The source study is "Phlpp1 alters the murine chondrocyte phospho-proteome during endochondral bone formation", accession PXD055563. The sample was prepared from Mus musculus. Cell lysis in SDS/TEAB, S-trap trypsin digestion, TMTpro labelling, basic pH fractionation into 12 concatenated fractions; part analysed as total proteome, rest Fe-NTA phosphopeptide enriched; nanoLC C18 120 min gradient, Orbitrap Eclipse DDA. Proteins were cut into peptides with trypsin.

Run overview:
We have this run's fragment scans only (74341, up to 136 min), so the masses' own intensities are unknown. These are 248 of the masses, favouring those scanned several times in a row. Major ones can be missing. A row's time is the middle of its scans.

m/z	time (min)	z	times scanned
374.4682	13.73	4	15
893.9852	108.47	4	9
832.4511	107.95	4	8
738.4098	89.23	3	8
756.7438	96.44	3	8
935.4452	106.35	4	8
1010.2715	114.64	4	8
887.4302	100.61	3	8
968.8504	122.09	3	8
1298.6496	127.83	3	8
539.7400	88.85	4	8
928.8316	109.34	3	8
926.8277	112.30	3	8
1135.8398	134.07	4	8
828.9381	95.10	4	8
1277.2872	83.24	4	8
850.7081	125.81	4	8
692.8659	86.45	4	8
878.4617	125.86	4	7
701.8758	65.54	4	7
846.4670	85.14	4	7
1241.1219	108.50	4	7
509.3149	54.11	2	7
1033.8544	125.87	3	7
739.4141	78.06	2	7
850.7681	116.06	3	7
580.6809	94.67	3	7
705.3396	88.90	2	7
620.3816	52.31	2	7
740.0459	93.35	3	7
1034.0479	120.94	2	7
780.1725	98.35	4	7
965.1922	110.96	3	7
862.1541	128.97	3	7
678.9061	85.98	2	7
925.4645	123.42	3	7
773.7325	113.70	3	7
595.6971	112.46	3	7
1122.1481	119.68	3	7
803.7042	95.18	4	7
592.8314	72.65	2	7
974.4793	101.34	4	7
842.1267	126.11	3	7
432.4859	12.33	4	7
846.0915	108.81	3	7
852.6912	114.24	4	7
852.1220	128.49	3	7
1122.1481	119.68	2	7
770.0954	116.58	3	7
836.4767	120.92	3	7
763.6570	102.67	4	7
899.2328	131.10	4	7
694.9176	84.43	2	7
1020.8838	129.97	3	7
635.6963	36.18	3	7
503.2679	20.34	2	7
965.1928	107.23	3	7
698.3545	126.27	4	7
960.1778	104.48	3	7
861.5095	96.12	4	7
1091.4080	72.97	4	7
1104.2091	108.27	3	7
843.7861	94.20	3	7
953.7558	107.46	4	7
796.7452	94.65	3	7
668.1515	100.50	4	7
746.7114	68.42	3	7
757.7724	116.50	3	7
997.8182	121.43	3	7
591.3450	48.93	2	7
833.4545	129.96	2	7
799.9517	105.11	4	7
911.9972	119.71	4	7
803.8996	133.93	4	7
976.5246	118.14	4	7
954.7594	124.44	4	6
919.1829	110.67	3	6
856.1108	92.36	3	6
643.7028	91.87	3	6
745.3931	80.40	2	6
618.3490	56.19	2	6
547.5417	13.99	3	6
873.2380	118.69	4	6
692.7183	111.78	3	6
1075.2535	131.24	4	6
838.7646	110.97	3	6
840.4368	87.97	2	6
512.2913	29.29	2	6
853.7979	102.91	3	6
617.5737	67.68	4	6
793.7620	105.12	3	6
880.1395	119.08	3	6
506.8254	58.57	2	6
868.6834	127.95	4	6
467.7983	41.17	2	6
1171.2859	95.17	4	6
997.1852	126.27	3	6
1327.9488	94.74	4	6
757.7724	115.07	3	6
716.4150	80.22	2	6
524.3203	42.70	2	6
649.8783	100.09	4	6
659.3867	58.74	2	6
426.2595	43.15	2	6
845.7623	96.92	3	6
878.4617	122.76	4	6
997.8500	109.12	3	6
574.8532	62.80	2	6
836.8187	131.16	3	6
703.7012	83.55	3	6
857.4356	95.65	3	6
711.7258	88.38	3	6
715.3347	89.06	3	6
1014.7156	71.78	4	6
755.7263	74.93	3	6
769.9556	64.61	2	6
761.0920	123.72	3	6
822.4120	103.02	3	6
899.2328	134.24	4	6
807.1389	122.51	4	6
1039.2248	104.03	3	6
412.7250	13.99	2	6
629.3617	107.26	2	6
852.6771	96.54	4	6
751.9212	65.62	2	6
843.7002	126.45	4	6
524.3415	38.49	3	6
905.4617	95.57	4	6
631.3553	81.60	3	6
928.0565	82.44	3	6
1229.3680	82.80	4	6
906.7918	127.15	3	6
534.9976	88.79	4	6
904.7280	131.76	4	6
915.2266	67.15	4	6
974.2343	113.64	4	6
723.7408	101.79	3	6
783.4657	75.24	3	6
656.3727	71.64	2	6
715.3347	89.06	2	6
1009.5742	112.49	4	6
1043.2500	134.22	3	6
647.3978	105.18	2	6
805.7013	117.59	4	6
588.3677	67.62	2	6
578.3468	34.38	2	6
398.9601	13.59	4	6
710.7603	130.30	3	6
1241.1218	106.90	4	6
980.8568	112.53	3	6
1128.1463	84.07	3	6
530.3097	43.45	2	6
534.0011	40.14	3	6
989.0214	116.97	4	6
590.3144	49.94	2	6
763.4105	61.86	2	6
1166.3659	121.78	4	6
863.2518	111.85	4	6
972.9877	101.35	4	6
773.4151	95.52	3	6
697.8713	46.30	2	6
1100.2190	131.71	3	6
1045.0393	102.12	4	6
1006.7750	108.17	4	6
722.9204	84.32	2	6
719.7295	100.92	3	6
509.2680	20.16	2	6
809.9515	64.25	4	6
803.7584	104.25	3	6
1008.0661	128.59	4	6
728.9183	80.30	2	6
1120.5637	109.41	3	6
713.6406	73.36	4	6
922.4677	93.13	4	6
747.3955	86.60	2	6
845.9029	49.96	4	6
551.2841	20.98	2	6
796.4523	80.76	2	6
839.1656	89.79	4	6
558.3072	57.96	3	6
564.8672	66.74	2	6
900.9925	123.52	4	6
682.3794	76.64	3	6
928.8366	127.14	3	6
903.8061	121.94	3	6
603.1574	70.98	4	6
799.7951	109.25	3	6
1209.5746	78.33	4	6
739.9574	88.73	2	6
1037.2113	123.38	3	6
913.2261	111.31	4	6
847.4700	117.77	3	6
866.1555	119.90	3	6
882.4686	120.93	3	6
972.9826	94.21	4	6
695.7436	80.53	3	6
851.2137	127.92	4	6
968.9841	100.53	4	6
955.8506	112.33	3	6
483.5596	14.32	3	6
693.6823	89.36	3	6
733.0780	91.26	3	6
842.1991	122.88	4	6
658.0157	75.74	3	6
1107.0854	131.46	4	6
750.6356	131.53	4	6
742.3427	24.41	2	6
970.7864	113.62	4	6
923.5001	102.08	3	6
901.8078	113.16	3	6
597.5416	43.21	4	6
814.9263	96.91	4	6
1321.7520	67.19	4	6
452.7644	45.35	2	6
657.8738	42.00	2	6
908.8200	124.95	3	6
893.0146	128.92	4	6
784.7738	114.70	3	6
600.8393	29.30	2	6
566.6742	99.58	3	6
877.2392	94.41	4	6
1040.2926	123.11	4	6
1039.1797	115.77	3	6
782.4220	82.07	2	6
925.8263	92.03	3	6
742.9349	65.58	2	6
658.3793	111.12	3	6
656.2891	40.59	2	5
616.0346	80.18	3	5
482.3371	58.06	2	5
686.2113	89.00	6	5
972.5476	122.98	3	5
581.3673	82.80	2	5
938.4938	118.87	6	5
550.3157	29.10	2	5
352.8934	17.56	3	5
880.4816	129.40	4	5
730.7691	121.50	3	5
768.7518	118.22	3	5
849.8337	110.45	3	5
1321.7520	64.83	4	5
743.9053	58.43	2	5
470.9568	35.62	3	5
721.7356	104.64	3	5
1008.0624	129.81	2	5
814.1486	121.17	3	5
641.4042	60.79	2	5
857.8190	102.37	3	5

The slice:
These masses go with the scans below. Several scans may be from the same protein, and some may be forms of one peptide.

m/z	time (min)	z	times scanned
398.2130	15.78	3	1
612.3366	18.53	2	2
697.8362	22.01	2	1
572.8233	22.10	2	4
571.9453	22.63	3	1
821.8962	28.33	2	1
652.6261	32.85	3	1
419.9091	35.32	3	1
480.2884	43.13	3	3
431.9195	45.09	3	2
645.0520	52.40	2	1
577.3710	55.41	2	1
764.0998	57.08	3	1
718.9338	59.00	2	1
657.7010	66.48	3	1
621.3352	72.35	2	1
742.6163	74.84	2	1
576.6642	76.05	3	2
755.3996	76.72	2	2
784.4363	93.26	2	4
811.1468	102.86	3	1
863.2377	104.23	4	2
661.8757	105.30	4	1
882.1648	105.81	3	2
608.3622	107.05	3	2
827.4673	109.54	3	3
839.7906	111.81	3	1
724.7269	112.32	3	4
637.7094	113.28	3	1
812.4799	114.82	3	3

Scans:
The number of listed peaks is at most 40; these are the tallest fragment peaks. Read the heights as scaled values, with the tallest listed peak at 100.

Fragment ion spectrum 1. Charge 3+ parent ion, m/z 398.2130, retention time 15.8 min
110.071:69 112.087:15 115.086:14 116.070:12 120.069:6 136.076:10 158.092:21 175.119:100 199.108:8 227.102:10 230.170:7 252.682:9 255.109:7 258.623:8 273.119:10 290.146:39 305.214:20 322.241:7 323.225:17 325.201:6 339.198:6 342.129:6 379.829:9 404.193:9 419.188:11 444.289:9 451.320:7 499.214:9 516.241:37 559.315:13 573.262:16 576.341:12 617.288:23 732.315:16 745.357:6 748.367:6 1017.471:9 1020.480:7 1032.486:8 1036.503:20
Fragment assignments:
m/z 175.119: y1
m/z 290.146: y2
m/z 419.188: y3
m/z 516.241: y4
m/z 258.623: y4++
m/z 617.288: y5
m/z 732.315: y6
m/z 576.341: b2
m/z 339.198: b3++
m/z 158.092: y1-NH3
m/z 273.119: y2-NH3
m/z 499.214: y4-NH3
m/z 559.315: b2-NH3
m/z 199.108: internal TP
m/z 227.102: internal PE
m/z 342.129: internal PED
m/z 112.087: imm(R-NH3)
m/z 305.214: intact tag
Possible sequences:
* [+304.2071]-RDTPEDR (99%)
From: Proteasome assembly chaperone 1 (Psmg1, Q9JK23)

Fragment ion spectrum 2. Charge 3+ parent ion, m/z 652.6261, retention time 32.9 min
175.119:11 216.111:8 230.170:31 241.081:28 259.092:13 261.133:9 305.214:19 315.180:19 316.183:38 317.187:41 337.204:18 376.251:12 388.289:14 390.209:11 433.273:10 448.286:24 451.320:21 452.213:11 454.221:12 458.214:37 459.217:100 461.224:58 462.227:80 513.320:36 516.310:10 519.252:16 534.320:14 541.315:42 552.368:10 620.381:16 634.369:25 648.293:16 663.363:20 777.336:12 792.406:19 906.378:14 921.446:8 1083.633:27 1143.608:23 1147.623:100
Fragment assignments:
m/z 175.119: y1
m/z 390.209: y3
m/z 519.252: y4
m/z 648.293: y5
m/z 777.336: y6
m/z 906.378: y7
m/z 376.251: b1
m/z 433.273: b2
m/z 534.320: b3
m/z 663.363: b4
m/z 792.406: b5
m/z 921.446: b6
m/z 516.310: b3-H2O
m/z 305.214: intact tag
Possible sequences:
* [+304.2071]-AGTEEEEEEEEQSR (99%)
From: Proteasome assembly chaperone 1 (Psmg1, Q9JK23)

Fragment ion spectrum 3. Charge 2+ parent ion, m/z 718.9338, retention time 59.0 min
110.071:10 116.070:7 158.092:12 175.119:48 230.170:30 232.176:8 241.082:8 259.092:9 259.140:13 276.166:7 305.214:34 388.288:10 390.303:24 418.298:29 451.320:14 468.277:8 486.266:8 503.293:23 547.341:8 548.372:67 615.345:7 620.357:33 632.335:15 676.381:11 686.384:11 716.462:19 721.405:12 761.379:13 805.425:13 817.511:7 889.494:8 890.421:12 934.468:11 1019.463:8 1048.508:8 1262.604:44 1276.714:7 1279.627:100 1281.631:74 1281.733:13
Fragment assignments:
m/z 451.320: y1
m/z 548.372: y2
m/z 716.462: y4
m/z 817.511: y5
m/z 418.298: b1
m/z 620.357: b3
m/z 721.405: b4
m/z 889.494: b6
m/z 390.303: a1
m/z 305.214: intact tag
Possible sequences:
* [+304.2071]-LSDTPAPK[+304.2071] (99%)
From: INO80 complex subunit E (Ino80e, A0A0U1RP99)
Probable second peptide in the scan: [+304.2071]-LEEEENLTR, charge 2, m/z 718.88; its peaks: y1 175.119, y2 276.166, y4 503.293, b2 547.341, y5 632.335, b3 676.381, y6 761.379, b4 805.425, y7 890.421, b5 934.468, y8 1019.463, b6 1048.508

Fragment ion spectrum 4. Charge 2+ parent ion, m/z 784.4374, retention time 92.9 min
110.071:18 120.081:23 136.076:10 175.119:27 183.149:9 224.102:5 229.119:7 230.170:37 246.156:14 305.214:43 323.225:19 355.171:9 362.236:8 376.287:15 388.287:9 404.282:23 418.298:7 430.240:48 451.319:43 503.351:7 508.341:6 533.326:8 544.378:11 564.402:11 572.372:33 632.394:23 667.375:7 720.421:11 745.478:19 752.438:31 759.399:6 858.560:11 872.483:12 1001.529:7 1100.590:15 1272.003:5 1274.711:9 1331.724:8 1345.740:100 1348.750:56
Fragment assignments:
m/z 175.119: y1
m/z 246.156: y2
m/z 404.282: b1
m/z 503.351: b2
m/z 632.394: b3
m/z 745.478: b4
m/z 858.560: b5
m/z 430.240: y4-CH4SO
m/z 759.399: y7-CH4SO
m/z 872.483: y8-CH4SO
m/z 1001.529: y9-CH4SO
m/z 1100.590: y10-CH4SO
m/z 376.287: a1
m/z 752.438: precursor-CH4SO++
m/z 305.214: intact tag
Possible sequences:
* [+304.2071]-VVEILTDM[+15.9949]TAR (99%)
From: Growth factor receptor-bound protein 10 (Grb10, Q60760)

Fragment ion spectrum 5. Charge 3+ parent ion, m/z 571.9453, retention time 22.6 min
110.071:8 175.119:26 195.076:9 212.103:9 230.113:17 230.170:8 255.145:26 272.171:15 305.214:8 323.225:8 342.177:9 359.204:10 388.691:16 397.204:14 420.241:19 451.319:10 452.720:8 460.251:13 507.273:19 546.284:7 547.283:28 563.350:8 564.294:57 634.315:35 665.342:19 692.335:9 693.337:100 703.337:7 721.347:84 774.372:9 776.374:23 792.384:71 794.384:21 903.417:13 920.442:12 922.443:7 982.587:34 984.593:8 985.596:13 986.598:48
Fragment assignments:
m/z 175.119: y1
m/z 272.171: y2
m/z 359.204: y3
m/z 460.251: y4
m/z 547.283: y5
m/z 634.315: y6
m/z 721.347: y7
m/z 792.384: y8
m/z 920.442: y9
m/z 420.241: b1
m/z 507.273: b2
m/z 564.294: b3
m/z 693.337: b4
m/z 794.384: b5
m/z 922.443: b6
m/z 255.145: y2-NH3
m/z 342.177: y3-NH3
m/z 703.337: y7-H2O
m/z 774.372: y8-H2O
m/z 903.417: y9-NH3
m/z 546.284: b3-H2O
m/z 776.374: b5-H2O
m/z 665.342: a4
m/z 212.103: internal TQ-H2O
m/z 230.113: internal TQ
m/z 305.214: intact tag
Possible sequences:
* [+304.2071]-DSGETQASSSTSPR (99%)
From: Non-homologous end-joining factor 1 (Nhej1, Q3KNJ2)

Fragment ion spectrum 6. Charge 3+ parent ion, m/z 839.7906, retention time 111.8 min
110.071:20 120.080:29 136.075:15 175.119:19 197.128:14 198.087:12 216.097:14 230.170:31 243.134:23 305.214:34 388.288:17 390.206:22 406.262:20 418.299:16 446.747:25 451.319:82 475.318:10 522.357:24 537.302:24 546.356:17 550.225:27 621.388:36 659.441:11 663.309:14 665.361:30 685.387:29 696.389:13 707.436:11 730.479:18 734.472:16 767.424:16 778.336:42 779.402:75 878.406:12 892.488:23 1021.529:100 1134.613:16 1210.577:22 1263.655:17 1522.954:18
Fragment assignments:
m/z 451.319: y1
m/z 685.387: y3
m/z 406.262: b1
m/z 537.302: b2
m/z 665.361: b3
m/z 779.402: b4
m/z 892.488: b5
m/z 1021.529: b6
m/z 1134.613: b7
m/z 1263.655: b8
m/z 621.388: y3-CH4SO
m/z 734.472: y4-CH4SO
m/z 198.087: internal QS-H2O
m/z 216.097: internal QS
m/z 243.134: internal LE
m/z 305.214: intact tag
Possible sequences:
* [+304.2071]-TMQNLEIELQSQLSM[+15.9949]K[+304.2071] (99%)
From: Keratin, type I cytoskeletal 14 (KRT14, P02533, Homo sapiens) (or a close relative), a common contaminant

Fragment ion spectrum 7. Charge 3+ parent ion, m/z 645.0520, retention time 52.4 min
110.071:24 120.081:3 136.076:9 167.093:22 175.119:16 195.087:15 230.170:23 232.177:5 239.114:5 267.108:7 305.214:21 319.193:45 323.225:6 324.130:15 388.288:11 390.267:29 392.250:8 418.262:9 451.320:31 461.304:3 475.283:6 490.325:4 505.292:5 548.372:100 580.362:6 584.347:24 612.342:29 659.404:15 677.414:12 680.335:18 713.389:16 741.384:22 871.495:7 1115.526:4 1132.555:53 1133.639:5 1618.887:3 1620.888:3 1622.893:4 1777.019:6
Fragment assignments:
m/z 451.320: y1
m/z 580.362: y2
m/z 490.325: b3++
m/z 305.214: intact tag
Possible sequences:
* [+304.2071]-K[+304.2071]LEATSDEK[+304.2071] (90%)
From: GRIP and coiled-coil domain-containing protein 2 (Gcc2, Q8CHG3)

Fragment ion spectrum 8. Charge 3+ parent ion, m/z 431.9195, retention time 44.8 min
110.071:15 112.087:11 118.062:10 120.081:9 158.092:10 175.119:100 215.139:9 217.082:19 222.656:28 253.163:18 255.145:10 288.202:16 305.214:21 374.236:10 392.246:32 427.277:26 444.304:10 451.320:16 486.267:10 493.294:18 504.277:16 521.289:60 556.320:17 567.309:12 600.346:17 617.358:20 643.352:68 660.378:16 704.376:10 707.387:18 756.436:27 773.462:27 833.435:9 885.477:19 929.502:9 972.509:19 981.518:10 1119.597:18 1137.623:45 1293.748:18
Fragment assignments:
m/z 175.119: y1
m/z 444.304: y3
m/z 222.656: y3++
m/z 660.378: y5
m/z 773.462: y6
m/z 392.246: b1
m/z 521.289: b2
m/z 158.092: y1-NH3
m/z 427.277: y3-NH3
m/z 556.320: y4-NH3
m/z 643.352: y5-NH3
m/z 756.436: y6-NH3
m/z 885.477: y7-NH3
m/z 493.294: a2
m/z 1293.748: precursor
m/z 217.082: internal SE
m/z 486.267: internal SELR
m/z 112.087: imm(R-NH3)
m/z 305.214: intact tag
Possible sequences:
* [+304.2071]-SEISELRR (95%)
From: Keratin, type I cytoskeletal 14 (KRT14, P02533, Homo sapiens) (or a close relative), a common contaminant

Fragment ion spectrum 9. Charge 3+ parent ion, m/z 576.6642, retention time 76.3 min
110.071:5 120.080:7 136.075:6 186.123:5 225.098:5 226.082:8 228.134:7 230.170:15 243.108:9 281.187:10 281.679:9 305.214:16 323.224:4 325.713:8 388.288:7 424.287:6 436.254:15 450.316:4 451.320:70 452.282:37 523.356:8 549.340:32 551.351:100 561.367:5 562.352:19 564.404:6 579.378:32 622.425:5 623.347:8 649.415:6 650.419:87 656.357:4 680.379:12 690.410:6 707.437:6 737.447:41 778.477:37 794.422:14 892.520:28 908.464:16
Fragment assignments:
m/z 451.320: y1
m/z 579.378: y2
m/z 707.437: y3
m/z 436.254: b1
m/z 549.340: b2
m/z 680.379: b3
m/z 794.422: b4
m/z 908.464: b5
m/z 561.367: y2-H2O
m/z 562.352: y2-NH3
m/z 281.679: y2-NH3++
m/z 690.410: y3-NH3
m/z 305.214: intact tag
Possible sequences:
* [+304.2071]-MIMNNIQQK[+304.2071] (99%)
From: SEC24 homolog D, COPII coat complex component (Sec24d, Q6NXL1)
Probable second peptide in the scan: [+304.2071]-FVVQNVSAQK[+304.2071], charge 3, m/z 576.68; its peaks: b2 551.351, b3 650.419, y4 737.447, b4 778.477, b5 892.520

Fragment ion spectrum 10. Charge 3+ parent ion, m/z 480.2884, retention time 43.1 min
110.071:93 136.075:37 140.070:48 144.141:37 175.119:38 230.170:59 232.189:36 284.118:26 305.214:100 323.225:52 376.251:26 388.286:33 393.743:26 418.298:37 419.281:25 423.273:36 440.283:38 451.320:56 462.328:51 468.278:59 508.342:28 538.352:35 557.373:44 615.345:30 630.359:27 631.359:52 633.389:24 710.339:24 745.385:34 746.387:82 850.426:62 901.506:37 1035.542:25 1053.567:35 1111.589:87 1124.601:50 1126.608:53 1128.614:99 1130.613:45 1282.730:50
Fragment assignments:
m/z 451.320: y1
m/z 538.352: y2
m/z 418.298: b1
m/z 393.743: b4++
m/z 901.506: b5
m/z 557.373: b2-NH3
m/z 305.214: intact tag
Possible sequences:
* [+304.2071]-LRPDDSK[+304.2071] (90%)
From: Integrin beta-3 (Itgb3, O54890)

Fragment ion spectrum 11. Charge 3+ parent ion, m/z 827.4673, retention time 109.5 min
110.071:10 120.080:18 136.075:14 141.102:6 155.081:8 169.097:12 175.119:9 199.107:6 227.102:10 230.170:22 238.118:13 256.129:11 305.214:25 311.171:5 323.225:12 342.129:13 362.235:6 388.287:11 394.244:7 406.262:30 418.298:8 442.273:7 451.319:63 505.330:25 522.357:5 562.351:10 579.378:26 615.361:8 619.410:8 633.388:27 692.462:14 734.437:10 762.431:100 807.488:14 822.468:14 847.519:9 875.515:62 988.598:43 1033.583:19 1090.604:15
Fragment assignments:
m/z 451.319: y1
m/z 579.378: y2
m/z 692.462: y3
m/z 807.488: y4
m/z 1033.583: y6
m/z 1090.604: y7
m/z 406.262: b1
m/z 505.330: b2
m/z 633.388: b3
m/z 762.431: b4
m/z 875.515: b5
m/z 988.598: b6
m/z 562.351: y2-NH3
m/z 734.437: a4
m/z 847.519: a5
m/z 141.102: internal PA-CO
m/z 155.081: internal GP
m/z 169.097: internal PA
m/z 199.107: internal PE-CO
m/z 227.102: internal PE
m/z 238.118: internal PAS-H2O
m/z 256.129: internal PAS
m/z 342.129: internal PED
m/z 120.080: imm(F)
m/z 305.214: intact tag
Possible sequences:
* [+304.2071]-TVQELLPASFGPEDLQK[+304.2071] (99%)
From: Cytidine deaminase (Cda, P56389)

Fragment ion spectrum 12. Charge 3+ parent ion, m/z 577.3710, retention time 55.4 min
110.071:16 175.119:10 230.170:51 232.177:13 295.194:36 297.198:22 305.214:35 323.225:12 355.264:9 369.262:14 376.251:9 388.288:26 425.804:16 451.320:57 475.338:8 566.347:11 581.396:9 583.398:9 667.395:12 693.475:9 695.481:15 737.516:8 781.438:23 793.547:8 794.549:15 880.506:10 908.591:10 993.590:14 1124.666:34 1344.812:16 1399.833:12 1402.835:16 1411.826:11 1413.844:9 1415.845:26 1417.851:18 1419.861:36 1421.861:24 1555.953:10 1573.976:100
Fragment assignments:
m/z 451.320: y1
m/z 566.347: y2
m/z 667.395: y3
m/z 781.438: y4
m/z 880.506: y5
m/z 993.590: y6
m/z 737.516: b1
m/z 369.262: b1++
m/z 425.804: b2++
m/z 475.338: b3++
m/z 305.214: intact tag
Possible sequences:
* [+304.2071]-K[+304.2071]LVNTDK[+304.2071] (99%)
From: SEC24 homolog D, COPII coat complex component (Sec24d, Q6NXL1)

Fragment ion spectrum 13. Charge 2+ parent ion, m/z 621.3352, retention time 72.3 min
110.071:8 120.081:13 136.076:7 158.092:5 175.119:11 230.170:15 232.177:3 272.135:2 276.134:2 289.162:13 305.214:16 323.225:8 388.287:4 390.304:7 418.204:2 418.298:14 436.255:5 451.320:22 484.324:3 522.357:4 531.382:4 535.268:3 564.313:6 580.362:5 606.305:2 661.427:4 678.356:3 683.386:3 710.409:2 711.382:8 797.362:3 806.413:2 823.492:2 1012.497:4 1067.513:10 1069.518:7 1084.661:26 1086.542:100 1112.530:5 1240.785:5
Fragment assignments:
m/z 175.119: y1
m/z 289.162: y3
m/z 418.204: y4
m/z 678.356: y6
m/z 806.413: y7
m/z 436.255: b1
m/z 564.313: b2
m/z 711.382: b3
m/z 158.092: y1-NH3
m/z 272.135: y3-NH3
m/z 683.386: a3
m/z 120.081: imm(F)
m/z 305.214: intact tag
Possible sequences:
* [+304.2071]-MQFIEGGR (99%)
From: SEC24 homolog D, COPII coat complex component (Sec24d, Q6NXL1)

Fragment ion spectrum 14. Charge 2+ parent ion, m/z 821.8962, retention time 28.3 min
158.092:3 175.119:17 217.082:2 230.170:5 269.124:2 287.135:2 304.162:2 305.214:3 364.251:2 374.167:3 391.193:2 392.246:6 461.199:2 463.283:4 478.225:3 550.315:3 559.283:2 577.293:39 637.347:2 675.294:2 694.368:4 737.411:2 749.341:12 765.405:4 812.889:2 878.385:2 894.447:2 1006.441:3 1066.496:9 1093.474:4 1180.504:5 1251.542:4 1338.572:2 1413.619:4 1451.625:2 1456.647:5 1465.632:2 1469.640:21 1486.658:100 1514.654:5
Fragment assignments:
m/z 175.119: y1
m/z 304.162: y2
m/z 391.193: y3
m/z 478.225: y4
m/z 577.293: y5
m/z 749.341: y7
m/z 878.385: y8
m/z 1006.441: y10
m/z 1093.474: y11
m/z 1180.504: y12
m/z 1251.542: y13
m/z 392.246: b1
m/z 463.283: b2
m/z 550.315: b3
m/z 637.347: b4
m/z 694.368: b5
m/z 765.405: b6
m/z 894.447: b7
m/z 1066.496: b9
m/z 158.092: y1-NH3
m/z 287.135: y2-NH3
m/z 374.167: y3-NH3
m/z 461.199: y4-NH3
m/z 559.283: y5-H2O
m/z 675.294: y6-NH3
m/z 364.251: a1
m/z 737.411: a6
m/z 812.889: precursor-H2O++
m/z 217.082: internal SE
m/z 305.214: intact tag
Possible sequences:
* [+304.2071]-SASSGAEGDVSSER (99%)
From: D-aminoacyl-tRNA deacylase 1 (Dtd1, Q9DD18)

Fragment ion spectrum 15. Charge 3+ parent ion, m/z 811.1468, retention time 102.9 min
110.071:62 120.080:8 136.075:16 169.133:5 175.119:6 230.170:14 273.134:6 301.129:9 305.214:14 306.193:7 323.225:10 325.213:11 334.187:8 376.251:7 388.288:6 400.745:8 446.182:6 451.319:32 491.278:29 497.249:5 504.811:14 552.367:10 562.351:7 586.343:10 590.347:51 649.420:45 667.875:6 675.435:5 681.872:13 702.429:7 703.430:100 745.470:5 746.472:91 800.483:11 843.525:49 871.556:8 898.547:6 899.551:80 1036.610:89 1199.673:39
Fragment assignments:
m/z 451.319: y1
m/z 552.367: y2
m/z 649.420: y3
m/z 325.213: y3++
m/z 746.472: y4
m/z 843.525: y5
m/z 376.251: b1
m/z 491.278: b2
m/z 590.347: b3
m/z 703.430: b4
m/z 800.483: b5
m/z 899.551: b6
m/z 1036.610: b7
m/z 1199.673: b8
m/z 681.872: b9++
m/z 562.351: a3
m/z 675.435: a4
m/z 871.556: a6
m/z 273.134: internal HY-CO
m/z 301.129: internal HY
m/z 334.187: internal PVH
m/z 497.249: internal PVHY
m/z 110.071: imm(H)
m/z 136.075: imm(Y)
m/z 305.214: intact tag
Possible sequences:
* [+304.2071]-ADVIPVHYYLIPPPTK[+304.2071] (99%)
From: a variant or close relative of Tripeptidyl-peptidase 2 (Tpp2, Q64514)

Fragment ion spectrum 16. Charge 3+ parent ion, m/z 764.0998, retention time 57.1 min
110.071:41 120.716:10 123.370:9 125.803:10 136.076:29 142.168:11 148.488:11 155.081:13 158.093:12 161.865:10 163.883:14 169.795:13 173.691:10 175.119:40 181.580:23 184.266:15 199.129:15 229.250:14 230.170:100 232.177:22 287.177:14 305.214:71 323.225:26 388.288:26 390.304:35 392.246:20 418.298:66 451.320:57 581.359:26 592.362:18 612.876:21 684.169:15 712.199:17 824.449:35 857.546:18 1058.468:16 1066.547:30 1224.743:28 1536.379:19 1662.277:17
Fragment assignments:
m/z 451.320: y1
m/z 1224.743: y5
m/z 612.876: y5++
m/z 418.298: b1
m/z 581.359: b2
m/z 824.449: b4
m/z 1066.547: b6
m/z 390.304: a1
m/z 136.076: imm(Y)
m/z 305.214: intact tag
Possible sequences:
* [+304.2071]-LYQDQNPDK[+304.2071]EK[+304.2071] (80%)
From: Guanine nucleotide-binding protein subunit alpha-14 (Gna14, P30677), if the peptide is right

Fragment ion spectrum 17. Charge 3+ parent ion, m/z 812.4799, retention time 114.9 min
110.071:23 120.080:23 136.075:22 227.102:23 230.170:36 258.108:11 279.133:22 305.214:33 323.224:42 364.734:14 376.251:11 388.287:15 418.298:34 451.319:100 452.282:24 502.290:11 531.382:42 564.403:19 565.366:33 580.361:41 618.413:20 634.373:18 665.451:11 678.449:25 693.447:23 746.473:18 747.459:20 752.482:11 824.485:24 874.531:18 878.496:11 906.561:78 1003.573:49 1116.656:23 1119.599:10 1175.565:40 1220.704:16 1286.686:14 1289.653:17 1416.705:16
Fragment assignments:
m/z 451.319: y1
m/z 564.403: y2
m/z 665.451: y3
m/z 752.482: y4
m/z 1220.704: y8
m/z 418.298: b1
m/z 531.382: b2
m/z 618.413: b3
m/z 746.473: b4
m/z 874.531: b5
m/z 1003.573: b6
m/z 1116.656: b7
m/z 305.214: intact tag
Possible sequences:
* [+304.2071]-LLSQQELVPELESTIK[+304.2071] (99%)
From: GRIP and coiled-coil domain-containing protein 2 (Gcc2, Q8CHG3)

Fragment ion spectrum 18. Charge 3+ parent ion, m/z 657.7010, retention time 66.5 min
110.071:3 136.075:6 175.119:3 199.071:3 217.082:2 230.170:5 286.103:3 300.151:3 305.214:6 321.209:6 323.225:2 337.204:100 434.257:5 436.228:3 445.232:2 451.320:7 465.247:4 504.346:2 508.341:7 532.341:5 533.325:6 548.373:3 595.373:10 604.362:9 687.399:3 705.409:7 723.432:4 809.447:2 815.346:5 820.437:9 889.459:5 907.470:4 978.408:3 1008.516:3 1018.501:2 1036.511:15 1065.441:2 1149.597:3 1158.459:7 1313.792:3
Fragment assignments:
m/z 451.320: y1
m/z 508.341: y2
m/z 595.373: y3
m/z 723.432: y4
m/z 434.257: b1
m/z 533.325: b2
m/z 604.362: b3
m/z 705.409: b4
m/z 820.437: b5
m/z 907.470: b6
m/z 1036.511: b7
m/z 1149.597: b8
m/z 687.399: b4-H2O
m/z 889.459: b6-H2O
m/z 1018.501: b7-H2O
m/z 1008.516: a7
m/z 305.214: intact tag
Possible sequences:
* [+304.2071]-EVATN[+0.9840]SELVQSGK[+304.2071] (99%)
From: Keratin, type I cytoskeletal 14 (KRT14, P02533, Homo sapiens) (or a close relative), a common contaminant

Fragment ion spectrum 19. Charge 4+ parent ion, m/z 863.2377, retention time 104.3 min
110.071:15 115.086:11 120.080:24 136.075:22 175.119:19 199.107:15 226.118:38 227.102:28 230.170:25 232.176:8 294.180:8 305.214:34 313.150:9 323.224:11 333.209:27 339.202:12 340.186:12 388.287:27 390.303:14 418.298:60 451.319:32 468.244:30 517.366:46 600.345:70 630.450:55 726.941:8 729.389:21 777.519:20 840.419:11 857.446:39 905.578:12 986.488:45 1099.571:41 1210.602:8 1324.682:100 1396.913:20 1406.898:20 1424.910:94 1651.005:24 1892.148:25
Fragment assignments:
m/z 175.119: y1
m/z 600.345: y5
m/z 729.389: y6
m/z 857.446: y7
m/z 986.488: y8
m/z 1099.571: y9
m/z 1324.682: y11
m/z 418.298: b1
m/z 517.366: b2
m/z 630.450: b3
m/z 777.519: b4
m/z 905.578: b5
m/z 1424.910: b7
m/z 1651.005: b9
m/z 1892.148: b11
m/z 840.419: y7-NH3
m/z 1210.602: y10-NH3
m/z 1406.898: b7-H2O
m/z 390.303: a1
m/z 1396.913: a7
m/z 199.107: internal PT
m/z 226.118: internal PQ
m/z 227.102: internal PE
m/z 313.150: internal PTN
m/z 339.202: internal PQL
m/z 340.186: internal PEI
m/z 468.244: internal PEIQ
m/z 120.080: imm(F)
m/z 136.075: imm(Y)
m/z 305.214: intact tag
Possible sequences:
* [+304.2071]-IVIFQSK[+304.2071]PEIQYAPQLEQEPTNLR (99%)
From: Transmembrane protein 59 (Tmem59, Q9QY73)

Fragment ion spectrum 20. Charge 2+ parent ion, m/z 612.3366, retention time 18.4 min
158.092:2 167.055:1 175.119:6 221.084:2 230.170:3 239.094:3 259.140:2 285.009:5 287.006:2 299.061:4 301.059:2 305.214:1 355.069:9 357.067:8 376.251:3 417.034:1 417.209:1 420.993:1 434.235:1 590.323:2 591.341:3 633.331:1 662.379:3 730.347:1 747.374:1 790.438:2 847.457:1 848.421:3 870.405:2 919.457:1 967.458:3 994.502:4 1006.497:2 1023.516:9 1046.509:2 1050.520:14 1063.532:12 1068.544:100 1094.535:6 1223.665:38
Fragment assignments:
m/z 175.119: y1
m/z 434.235: y4
m/z 633.331: y6
m/z 747.374: y7
m/z 848.421: y8
m/z 376.251: b1
m/z 591.341: b3
m/z 662.379: b4
m/z 790.438: b5
m/z 847.457: b6
m/z 158.092: y1-NH3
m/z 259.140: y2-NH3
m/z 417.209: y4-NH3
m/z 730.347: y7-NH3
m/z 1223.665: precursor
m/z 305.214: intact tag
Possible sequences:
* [+304.2071]-ATNAQGTTR (90%)
From: Basigin (Bsg, P18572)

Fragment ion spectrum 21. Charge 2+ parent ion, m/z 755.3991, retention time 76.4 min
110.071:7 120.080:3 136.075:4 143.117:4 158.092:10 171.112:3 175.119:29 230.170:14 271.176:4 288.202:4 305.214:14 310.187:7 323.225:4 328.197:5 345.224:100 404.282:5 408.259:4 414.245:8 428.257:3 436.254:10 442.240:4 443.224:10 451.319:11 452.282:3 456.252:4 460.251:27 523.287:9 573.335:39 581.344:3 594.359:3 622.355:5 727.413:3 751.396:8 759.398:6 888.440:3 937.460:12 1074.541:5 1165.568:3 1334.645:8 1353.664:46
Fragment assignments:
m/z 175.119: y1
m/z 288.202: y2
m/z 345.224: y3
m/z 460.251: y4
m/z 573.335: y5
m/z 759.398: y7
m/z 888.440: y8
m/z 1074.541: y10
m/z 436.254: b1
m/z 523.287: b2
m/z 622.355: b3
m/z 751.396: b4
m/z 937.460: b6
m/z 1165.568: b8
m/z 158.092: y1-NH3
m/z 271.176: y2-NH3
m/z 328.197: y3-NH3
m/z 442.240: y4-H2O
m/z 443.224: y4-NH3
m/z 408.259: a1
m/z 594.359: a3
m/z 143.117: internal GL-CO
m/z 171.112: internal GL
m/z 305.214: intact tag
Possible sequences:
* [+304.2071]-MSVEADIN[+0.9840]GLR (99%)
From: Keratin, type I cytoskeletal 14 (KRT14, P02533, Homo sapiens) (or a close relative), a common contaminant

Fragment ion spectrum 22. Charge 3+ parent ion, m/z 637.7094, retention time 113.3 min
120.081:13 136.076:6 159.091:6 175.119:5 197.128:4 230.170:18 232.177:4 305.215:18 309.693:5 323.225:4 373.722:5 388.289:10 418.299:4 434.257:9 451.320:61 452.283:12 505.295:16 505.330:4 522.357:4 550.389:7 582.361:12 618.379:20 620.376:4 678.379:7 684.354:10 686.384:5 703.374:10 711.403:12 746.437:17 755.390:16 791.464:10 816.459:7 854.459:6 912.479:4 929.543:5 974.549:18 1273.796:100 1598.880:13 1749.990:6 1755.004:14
Fragment assignments:
m/z 451.320: y1
m/z 582.361: y2
m/z 711.403: y3
m/z 434.257: b1
m/z 505.295: b2
m/z 618.379: b3
m/z 746.437: b4
m/z 974.549: b6
m/z 305.215: intact tag
Possible sequences:
* [+304.2071]-EALQLDLLEMK[+304.2071] (99%)
From: GRIP and coiled-coil domain-containing protein 2 (Gcc2, Q8CHG3)

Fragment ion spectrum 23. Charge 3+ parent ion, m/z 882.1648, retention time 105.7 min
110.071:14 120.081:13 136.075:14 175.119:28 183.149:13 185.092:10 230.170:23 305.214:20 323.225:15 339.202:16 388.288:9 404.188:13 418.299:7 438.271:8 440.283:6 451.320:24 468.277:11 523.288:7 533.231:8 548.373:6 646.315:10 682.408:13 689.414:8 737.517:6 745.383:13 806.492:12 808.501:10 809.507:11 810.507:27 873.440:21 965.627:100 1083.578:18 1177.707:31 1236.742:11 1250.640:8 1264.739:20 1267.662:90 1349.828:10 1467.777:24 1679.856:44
Fragment assignments:
m/z 175.119: y1
m/z 404.188: y3
m/z 533.231: y4
m/z 646.315: y5
m/z 745.383: y6
m/z 873.440: y7
m/z 1083.578: y9
m/z 1267.662: y11
m/z 1467.777: y13
m/z 1679.856: y15
m/z 737.517: b1
m/z 965.627: b3
m/z 1177.707: b5
m/z 1264.739: b6
m/z 689.414: b7++
m/z 1250.640: y11-NH3
m/z 1236.742: a6
m/z 185.092: internal PS
m/z 339.202: internal PIQ
m/z 438.271: internal PIQV
m/z 523.288: internal PSPIQ
m/z 305.214: intact tag
Possible sequences:
* [+304.2071]-K[+304.2071]LDPDSIPSPIQVIENDR (99%)
From: SEC24 homolog D, COPII coat complex component (Sec24d, Q6NXL1)

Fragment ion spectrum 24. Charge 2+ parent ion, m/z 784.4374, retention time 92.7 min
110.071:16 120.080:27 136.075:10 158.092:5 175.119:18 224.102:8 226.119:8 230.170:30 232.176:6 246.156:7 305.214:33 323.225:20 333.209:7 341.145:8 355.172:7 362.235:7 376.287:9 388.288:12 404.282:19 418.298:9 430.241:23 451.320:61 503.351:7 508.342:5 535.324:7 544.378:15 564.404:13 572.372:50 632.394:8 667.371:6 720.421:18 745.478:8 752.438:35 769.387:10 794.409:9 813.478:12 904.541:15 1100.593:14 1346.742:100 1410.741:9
Same precursor as scan 4 and at about the same time. The peaks in common include that scan's b1, b2, b3, b4, y1 and y2.
Fragment assignments:
m/z 175.119: y1
m/z 246.156: y2
m/z 404.282: b1
m/z 503.351: b2
m/z 632.394: b3
m/z 745.478: b4
m/z 158.092: y1-NH3
m/z 430.241: y4-CH4SO
m/z 1100.593: y10-CH4SO
m/z 376.287: a1
m/z 752.438: precursor-CH4SO++
m/z 305.214: intact tag
Possible sequences:
* [+304.2071]-VVEILTDM[+15.9949]TAR (90%)
From: Growth factor receptor-bound protein 10 (Grb10, Q60760)

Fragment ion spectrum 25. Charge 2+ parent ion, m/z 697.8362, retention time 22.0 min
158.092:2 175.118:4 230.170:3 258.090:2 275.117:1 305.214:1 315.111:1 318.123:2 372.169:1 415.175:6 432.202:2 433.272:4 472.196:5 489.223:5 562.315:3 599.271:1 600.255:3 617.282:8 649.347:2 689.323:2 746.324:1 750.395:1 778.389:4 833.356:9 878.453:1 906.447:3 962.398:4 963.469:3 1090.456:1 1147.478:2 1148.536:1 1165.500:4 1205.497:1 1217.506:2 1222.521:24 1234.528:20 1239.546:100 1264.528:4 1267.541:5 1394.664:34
Fragment assignments:
m/z 175.118: y1
m/z 432.202: y3
m/z 489.223: y4
m/z 617.282: y5
m/z 746.324: y6
m/z 833.356: y7
m/z 962.398: y8
m/z 433.272: b1
m/z 562.315: b2
m/z 649.347: b3
m/z 778.389: b4
m/z 906.447: b5
m/z 963.469: b6
m/z 158.092: y1-NH3
m/z 318.123: y2-NH3
m/z 415.175: y3-NH3
m/z 472.196: y4-NH3
m/z 600.255: y5-NH3
m/z 750.395: a4
m/z 878.453: a5
m/z 689.323: precursor-NH3++
m/z 1394.664: precursor
m/z 315.111: internal GPC[+57.0215]
m/z 305.214: intact tag
Possible sequences:
* [+304.2071]-QESEQGPC[+57.0215]R (99%)
From: Insulin-like growth factor-binding protein 5 (Igfbp5, Q07079)

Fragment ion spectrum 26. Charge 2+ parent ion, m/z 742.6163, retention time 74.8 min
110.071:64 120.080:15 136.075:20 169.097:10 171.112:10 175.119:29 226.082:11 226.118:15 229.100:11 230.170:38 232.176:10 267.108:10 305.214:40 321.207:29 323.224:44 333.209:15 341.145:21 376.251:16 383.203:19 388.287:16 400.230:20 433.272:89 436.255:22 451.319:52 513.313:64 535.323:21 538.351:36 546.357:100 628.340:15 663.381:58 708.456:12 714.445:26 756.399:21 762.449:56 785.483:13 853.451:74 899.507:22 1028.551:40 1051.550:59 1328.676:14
Fragment assignments: -
Possible sequences: no confident match

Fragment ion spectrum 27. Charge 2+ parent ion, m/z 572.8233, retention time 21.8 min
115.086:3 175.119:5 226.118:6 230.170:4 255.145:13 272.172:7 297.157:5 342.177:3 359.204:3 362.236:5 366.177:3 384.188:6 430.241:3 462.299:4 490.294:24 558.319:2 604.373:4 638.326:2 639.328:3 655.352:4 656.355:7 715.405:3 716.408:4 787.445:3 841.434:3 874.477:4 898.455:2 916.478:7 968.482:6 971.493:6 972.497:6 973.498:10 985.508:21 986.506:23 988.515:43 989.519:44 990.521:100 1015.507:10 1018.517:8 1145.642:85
Fragment assignments:
m/z 175.119: y1
m/z 272.172: y2
m/z 359.204: y3
m/z 430.241: y4
m/z 655.352: y6
m/z 362.236: b1
m/z 490.294: b2
m/z 715.405: b4
m/z 255.145: y2-NH3
m/z 342.177: y3-NH3
m/z 638.326: y6-NH3
m/z 462.299: a2
Possible sequences:
* [+304.2071]-GQPQASPR (90%)
From: Growth factor receptor-bound protein 10 (Grb10, Q60760)

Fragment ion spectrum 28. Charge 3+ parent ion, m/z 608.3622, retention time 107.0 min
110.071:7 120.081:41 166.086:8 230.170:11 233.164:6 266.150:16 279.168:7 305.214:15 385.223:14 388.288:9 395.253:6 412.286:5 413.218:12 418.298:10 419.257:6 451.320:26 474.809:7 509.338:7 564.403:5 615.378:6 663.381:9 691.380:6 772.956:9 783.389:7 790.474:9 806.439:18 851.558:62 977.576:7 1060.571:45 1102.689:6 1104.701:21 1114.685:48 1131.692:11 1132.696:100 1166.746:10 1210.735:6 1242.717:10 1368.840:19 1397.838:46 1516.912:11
Fragment assignments:
m/z 166.086: y1
m/z 279.168: y2
m/z 691.380: y6
m/z 419.257: b1
m/z 851.558: b2
m/z 474.809: b3++
m/z 1132.696: b5
m/z 615.378: b6++
m/z 1397.838: b8
m/z 772.956: b9++
m/z 1114.685: b5-H2O
m/z 1104.701: a5
m/z 266.150: internal PPA
m/z 413.218: internal PPAF
m/z 120.081: imm(F)
m/z 305.214: intact tag
Possible sequences:
* [+304.2071]-NK[+304.2071]PPSPPAFIF (99%)
From: SEC24 homolog D, COPII coat complex component (Sec24d, Q6NXL1)

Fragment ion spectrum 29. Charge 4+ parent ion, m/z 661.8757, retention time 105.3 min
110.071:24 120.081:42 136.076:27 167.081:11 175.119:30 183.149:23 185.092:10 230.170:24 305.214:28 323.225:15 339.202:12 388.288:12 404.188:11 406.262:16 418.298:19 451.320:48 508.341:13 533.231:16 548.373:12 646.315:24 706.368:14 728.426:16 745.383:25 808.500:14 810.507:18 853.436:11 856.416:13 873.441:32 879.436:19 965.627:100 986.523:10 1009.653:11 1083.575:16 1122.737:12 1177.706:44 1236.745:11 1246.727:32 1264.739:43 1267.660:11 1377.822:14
The same neutral mass as scan 23, at another charge and at about the same time. Shared peaks include that scan's y1, y3, y4, y5, y6, y7, y9 and y11.
Fragment assignments:
m/z 175.119: y1
m/z 404.188: y3
m/z 533.231: y4
m/z 646.315: y5
m/z 745.383: y6
m/z 873.441: y7
m/z 986.523: y8
m/z 1083.575: y9
m/z 1267.660: y11
m/z 965.627: b3
m/z 1177.706: b5
m/z 1264.739: b6
m/z 1377.822: b7
m/z 856.416: y7-NH3
m/z 1246.727: b6-H2O
m/z 1236.745: a6
m/z 167.081: internal PS-H2O
m/z 185.092: internal PS
m/z 339.202: internal PIQ
m/z 305.214: intact tag
Possible sequences:
* [+304.2071]-K[+304.2071]LDPDSIPSPIQVIENDR (99%)
From: SEC24 homolog D, COPII coat complex component (Sec24d, Q6NXL1)

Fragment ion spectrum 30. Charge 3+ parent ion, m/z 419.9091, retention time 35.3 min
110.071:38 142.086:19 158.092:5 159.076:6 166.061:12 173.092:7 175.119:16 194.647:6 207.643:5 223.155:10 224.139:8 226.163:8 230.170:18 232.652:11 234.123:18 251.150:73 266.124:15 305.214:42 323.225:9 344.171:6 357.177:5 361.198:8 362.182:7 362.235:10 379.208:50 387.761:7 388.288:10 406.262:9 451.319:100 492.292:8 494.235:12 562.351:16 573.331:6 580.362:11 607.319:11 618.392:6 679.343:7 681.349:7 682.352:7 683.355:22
Fragment assignments:
m/z 451.319: y1
m/z 226.163: y1++
m/z 580.362: y2
m/z 251.150: b2
m/z 379.208: b3
m/z 492.292: b4
m/z 607.319: b5
m/z 562.351: y2-H2O
m/z 361.198: b3-H2O
m/z 362.182: b3-NH3
m/z 223.155: a2
m/z 266.124: internal HQ
m/z 357.177: internal QLD
m/z 494.235: internal HQLD
m/z 110.071: imm(H)
m/z 305.214: intact tag
Possible sequences:
* LHQLDAEK[+304.2071] (99%)
From: Tripeptidyl-peptidase 2 (Tpp2, Q64514)

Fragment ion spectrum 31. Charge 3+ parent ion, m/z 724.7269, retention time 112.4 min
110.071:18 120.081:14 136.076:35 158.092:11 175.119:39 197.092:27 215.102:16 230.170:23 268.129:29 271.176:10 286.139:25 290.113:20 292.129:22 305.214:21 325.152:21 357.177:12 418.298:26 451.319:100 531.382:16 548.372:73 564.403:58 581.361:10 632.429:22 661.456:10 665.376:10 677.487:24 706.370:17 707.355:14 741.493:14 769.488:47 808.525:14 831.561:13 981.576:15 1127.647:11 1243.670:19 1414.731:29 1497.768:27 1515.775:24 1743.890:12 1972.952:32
Fragment assignments:
m/z 451.319: y1
m/z 548.372: y2
m/z 661.456: y3
m/z 831.561: y5
m/z 215.102: b2
m/z 286.139: b3
m/z 357.177: b4
m/z 197.092: b2-H2O
m/z 268.129: b3-H2O
m/z 665.376: internal PFHGLL
m/z 110.071: imm(H)
m/z 120.081: imm(F)
m/z 305.214: intact tag
Possible sequences:
* [+42.0106]-ATAATEEPFPFHGLLPK[+304.2071] (90%)
From: Tripeptidyl-peptidase 2 (Tpp2, Q64514)

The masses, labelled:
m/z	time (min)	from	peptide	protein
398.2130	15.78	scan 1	[+304.2071]-RDTPEDR	Psmg1
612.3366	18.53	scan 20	[+304.2071]-ATNAQGTTR	Bsg
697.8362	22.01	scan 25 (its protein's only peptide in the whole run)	[+304.2071]-QESEQGPC[+57.0215]R	Igfbp5 (rests on one peptide)
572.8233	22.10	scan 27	[+304.2071]-GQPQASPR	Grb10
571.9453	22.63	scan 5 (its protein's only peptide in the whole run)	[+304.2071]-DSGETQASSSTSPR	Nhej1 (rests on one peptide)
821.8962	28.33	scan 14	[+304.2071]-SASSGAEGDVSSER	Dtd1
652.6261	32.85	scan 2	[+304.2071]-AGTEEEEEEEEQSR	Psmg1
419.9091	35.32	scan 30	LHQLDAEK[+304.2071]	Tpp2
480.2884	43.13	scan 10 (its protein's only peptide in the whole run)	[+304.2071]-LRPDDSK[+304.2071]	Itgb3 (rests on one peptide)
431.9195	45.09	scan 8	[+304.2071]-SEISELRR	KRT14 of Homo sapiens (or a close relative), a contaminant
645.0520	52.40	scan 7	[+304.2071]-K[+304.2071]LEATSDEK[+304.2071]	Gcc2
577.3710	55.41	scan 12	[+304.2071]-K[+304.2071]LVNTDK[+304.2071]	Sec24d
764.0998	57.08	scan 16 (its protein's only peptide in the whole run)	[+304.2071]-LYQDQNPDK[+304.2071]EK[+304.2071] (uncertain)	Gna14, if the peptide is right (rests on one peptide)
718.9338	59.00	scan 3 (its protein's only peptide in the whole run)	[+304.2071]-LSDTPAPK[+304.2071]	Ino80e (rests on one peptide)
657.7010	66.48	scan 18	[+304.2071]-EVATN[+0.9840]SELVQSGK[+304.2071]	KRT14 of Homo sapiens (or a close relative), a contaminant
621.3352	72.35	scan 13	[+304.2071]-MQFIEGGR	Sec24d
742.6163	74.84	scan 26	unknown	-
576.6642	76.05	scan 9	[+304.2071]-MIMNNIQQK[+304.2071]	Sec24d
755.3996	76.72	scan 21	[+304.2071]-MSVEADIN[+0.9840]GLR	KRT14 of Homo sapiens (or a close relative), a contaminant
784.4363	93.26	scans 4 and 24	[+304.2071]-VVEILTDM[+15.9949]TAR	Grb10
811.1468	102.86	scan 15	[+304.2071]-ADVIPVHYYLIPPPTK[+304.2071]	a variant or close relative of Tpp2
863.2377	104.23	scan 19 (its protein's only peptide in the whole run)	[+304.2071]-IVIFQSK[+304.2071]PEIQYAPQLEQEPTNLR	Tmem59 (rests on one peptide)
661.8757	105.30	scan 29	[+304.2071]-K[+304.2071]LDPDSIPSPIQVIENDR	Sec24d
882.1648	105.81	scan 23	[+304.2071]-K[+304.2071]LDPDSIPSPIQVIENDR	Sec24d
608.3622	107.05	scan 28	[+304.2071]-NK[+304.2071]PPSPPAFIF	Sec24d
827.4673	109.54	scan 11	[+304.2071]-TVQELLPASFGPEDLQK[+304.2071]	Cda
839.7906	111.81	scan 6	[+304.2071]-TMQNLEIELQSQLSM[+15.9949]K[+304.2071]	KRT14 of Homo sapiens (or a close relative), a contaminant
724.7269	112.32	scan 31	[+42.0106]-ATAATEEPFPFHGLLPK[+304.2071]	Tpp2
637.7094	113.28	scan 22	[+304.2071]-EALQLDLLEMK[+304.2071]	Gcc2
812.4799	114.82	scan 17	[+304.2071]-LLSQQELVPELESTIK[+304.2071]	Gcc2

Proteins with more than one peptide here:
- Scans 1 and 2: 2 peptides of Proteasome assembly chaperone 1 (Psmg1, Q9JK23). These scans cover residues 16-36 of its 289 residues.
- Scans 4, 24 and 27: 2 peptides of Growth factor receptor-bound protein 10 (Grb10, Q60760). These scans cover residues 45-52 and 209-219 of its 621 residues.
- Scans 6, 8, 18 and 21: 4 peptides of Keratin, type I cytoskeletal 14 (KRT14, P02533, Homo sapiens), a common contaminant. These scans cover residues 212-222 and 316-352 of its 472 residues. 3 of the peptides could also come from a close relative.
- Scans 7, 17 and 22: 3 peptides of GRIP and coiled-coil domain-containing protein 2 (Gcc2, Q8CHG3). These scans cover residues 203-211, 542-557 and 846-856 of its 1680 residues.
- Scans 9, 12, 13, 23, 28 and 29: 5 peptides of SEC24 homolog D, COPII coat complex component (Sec24d, Q6NXL1). These scans cover residues 258-275, 374-381, 434-444, 600-606 and 972-980 of its 1032 residues.
- Scans 15, 30 and 31: 3 peptides of Tripeptidyl-peptidase 2 (Tpp2, Q64514) or of its close relatives.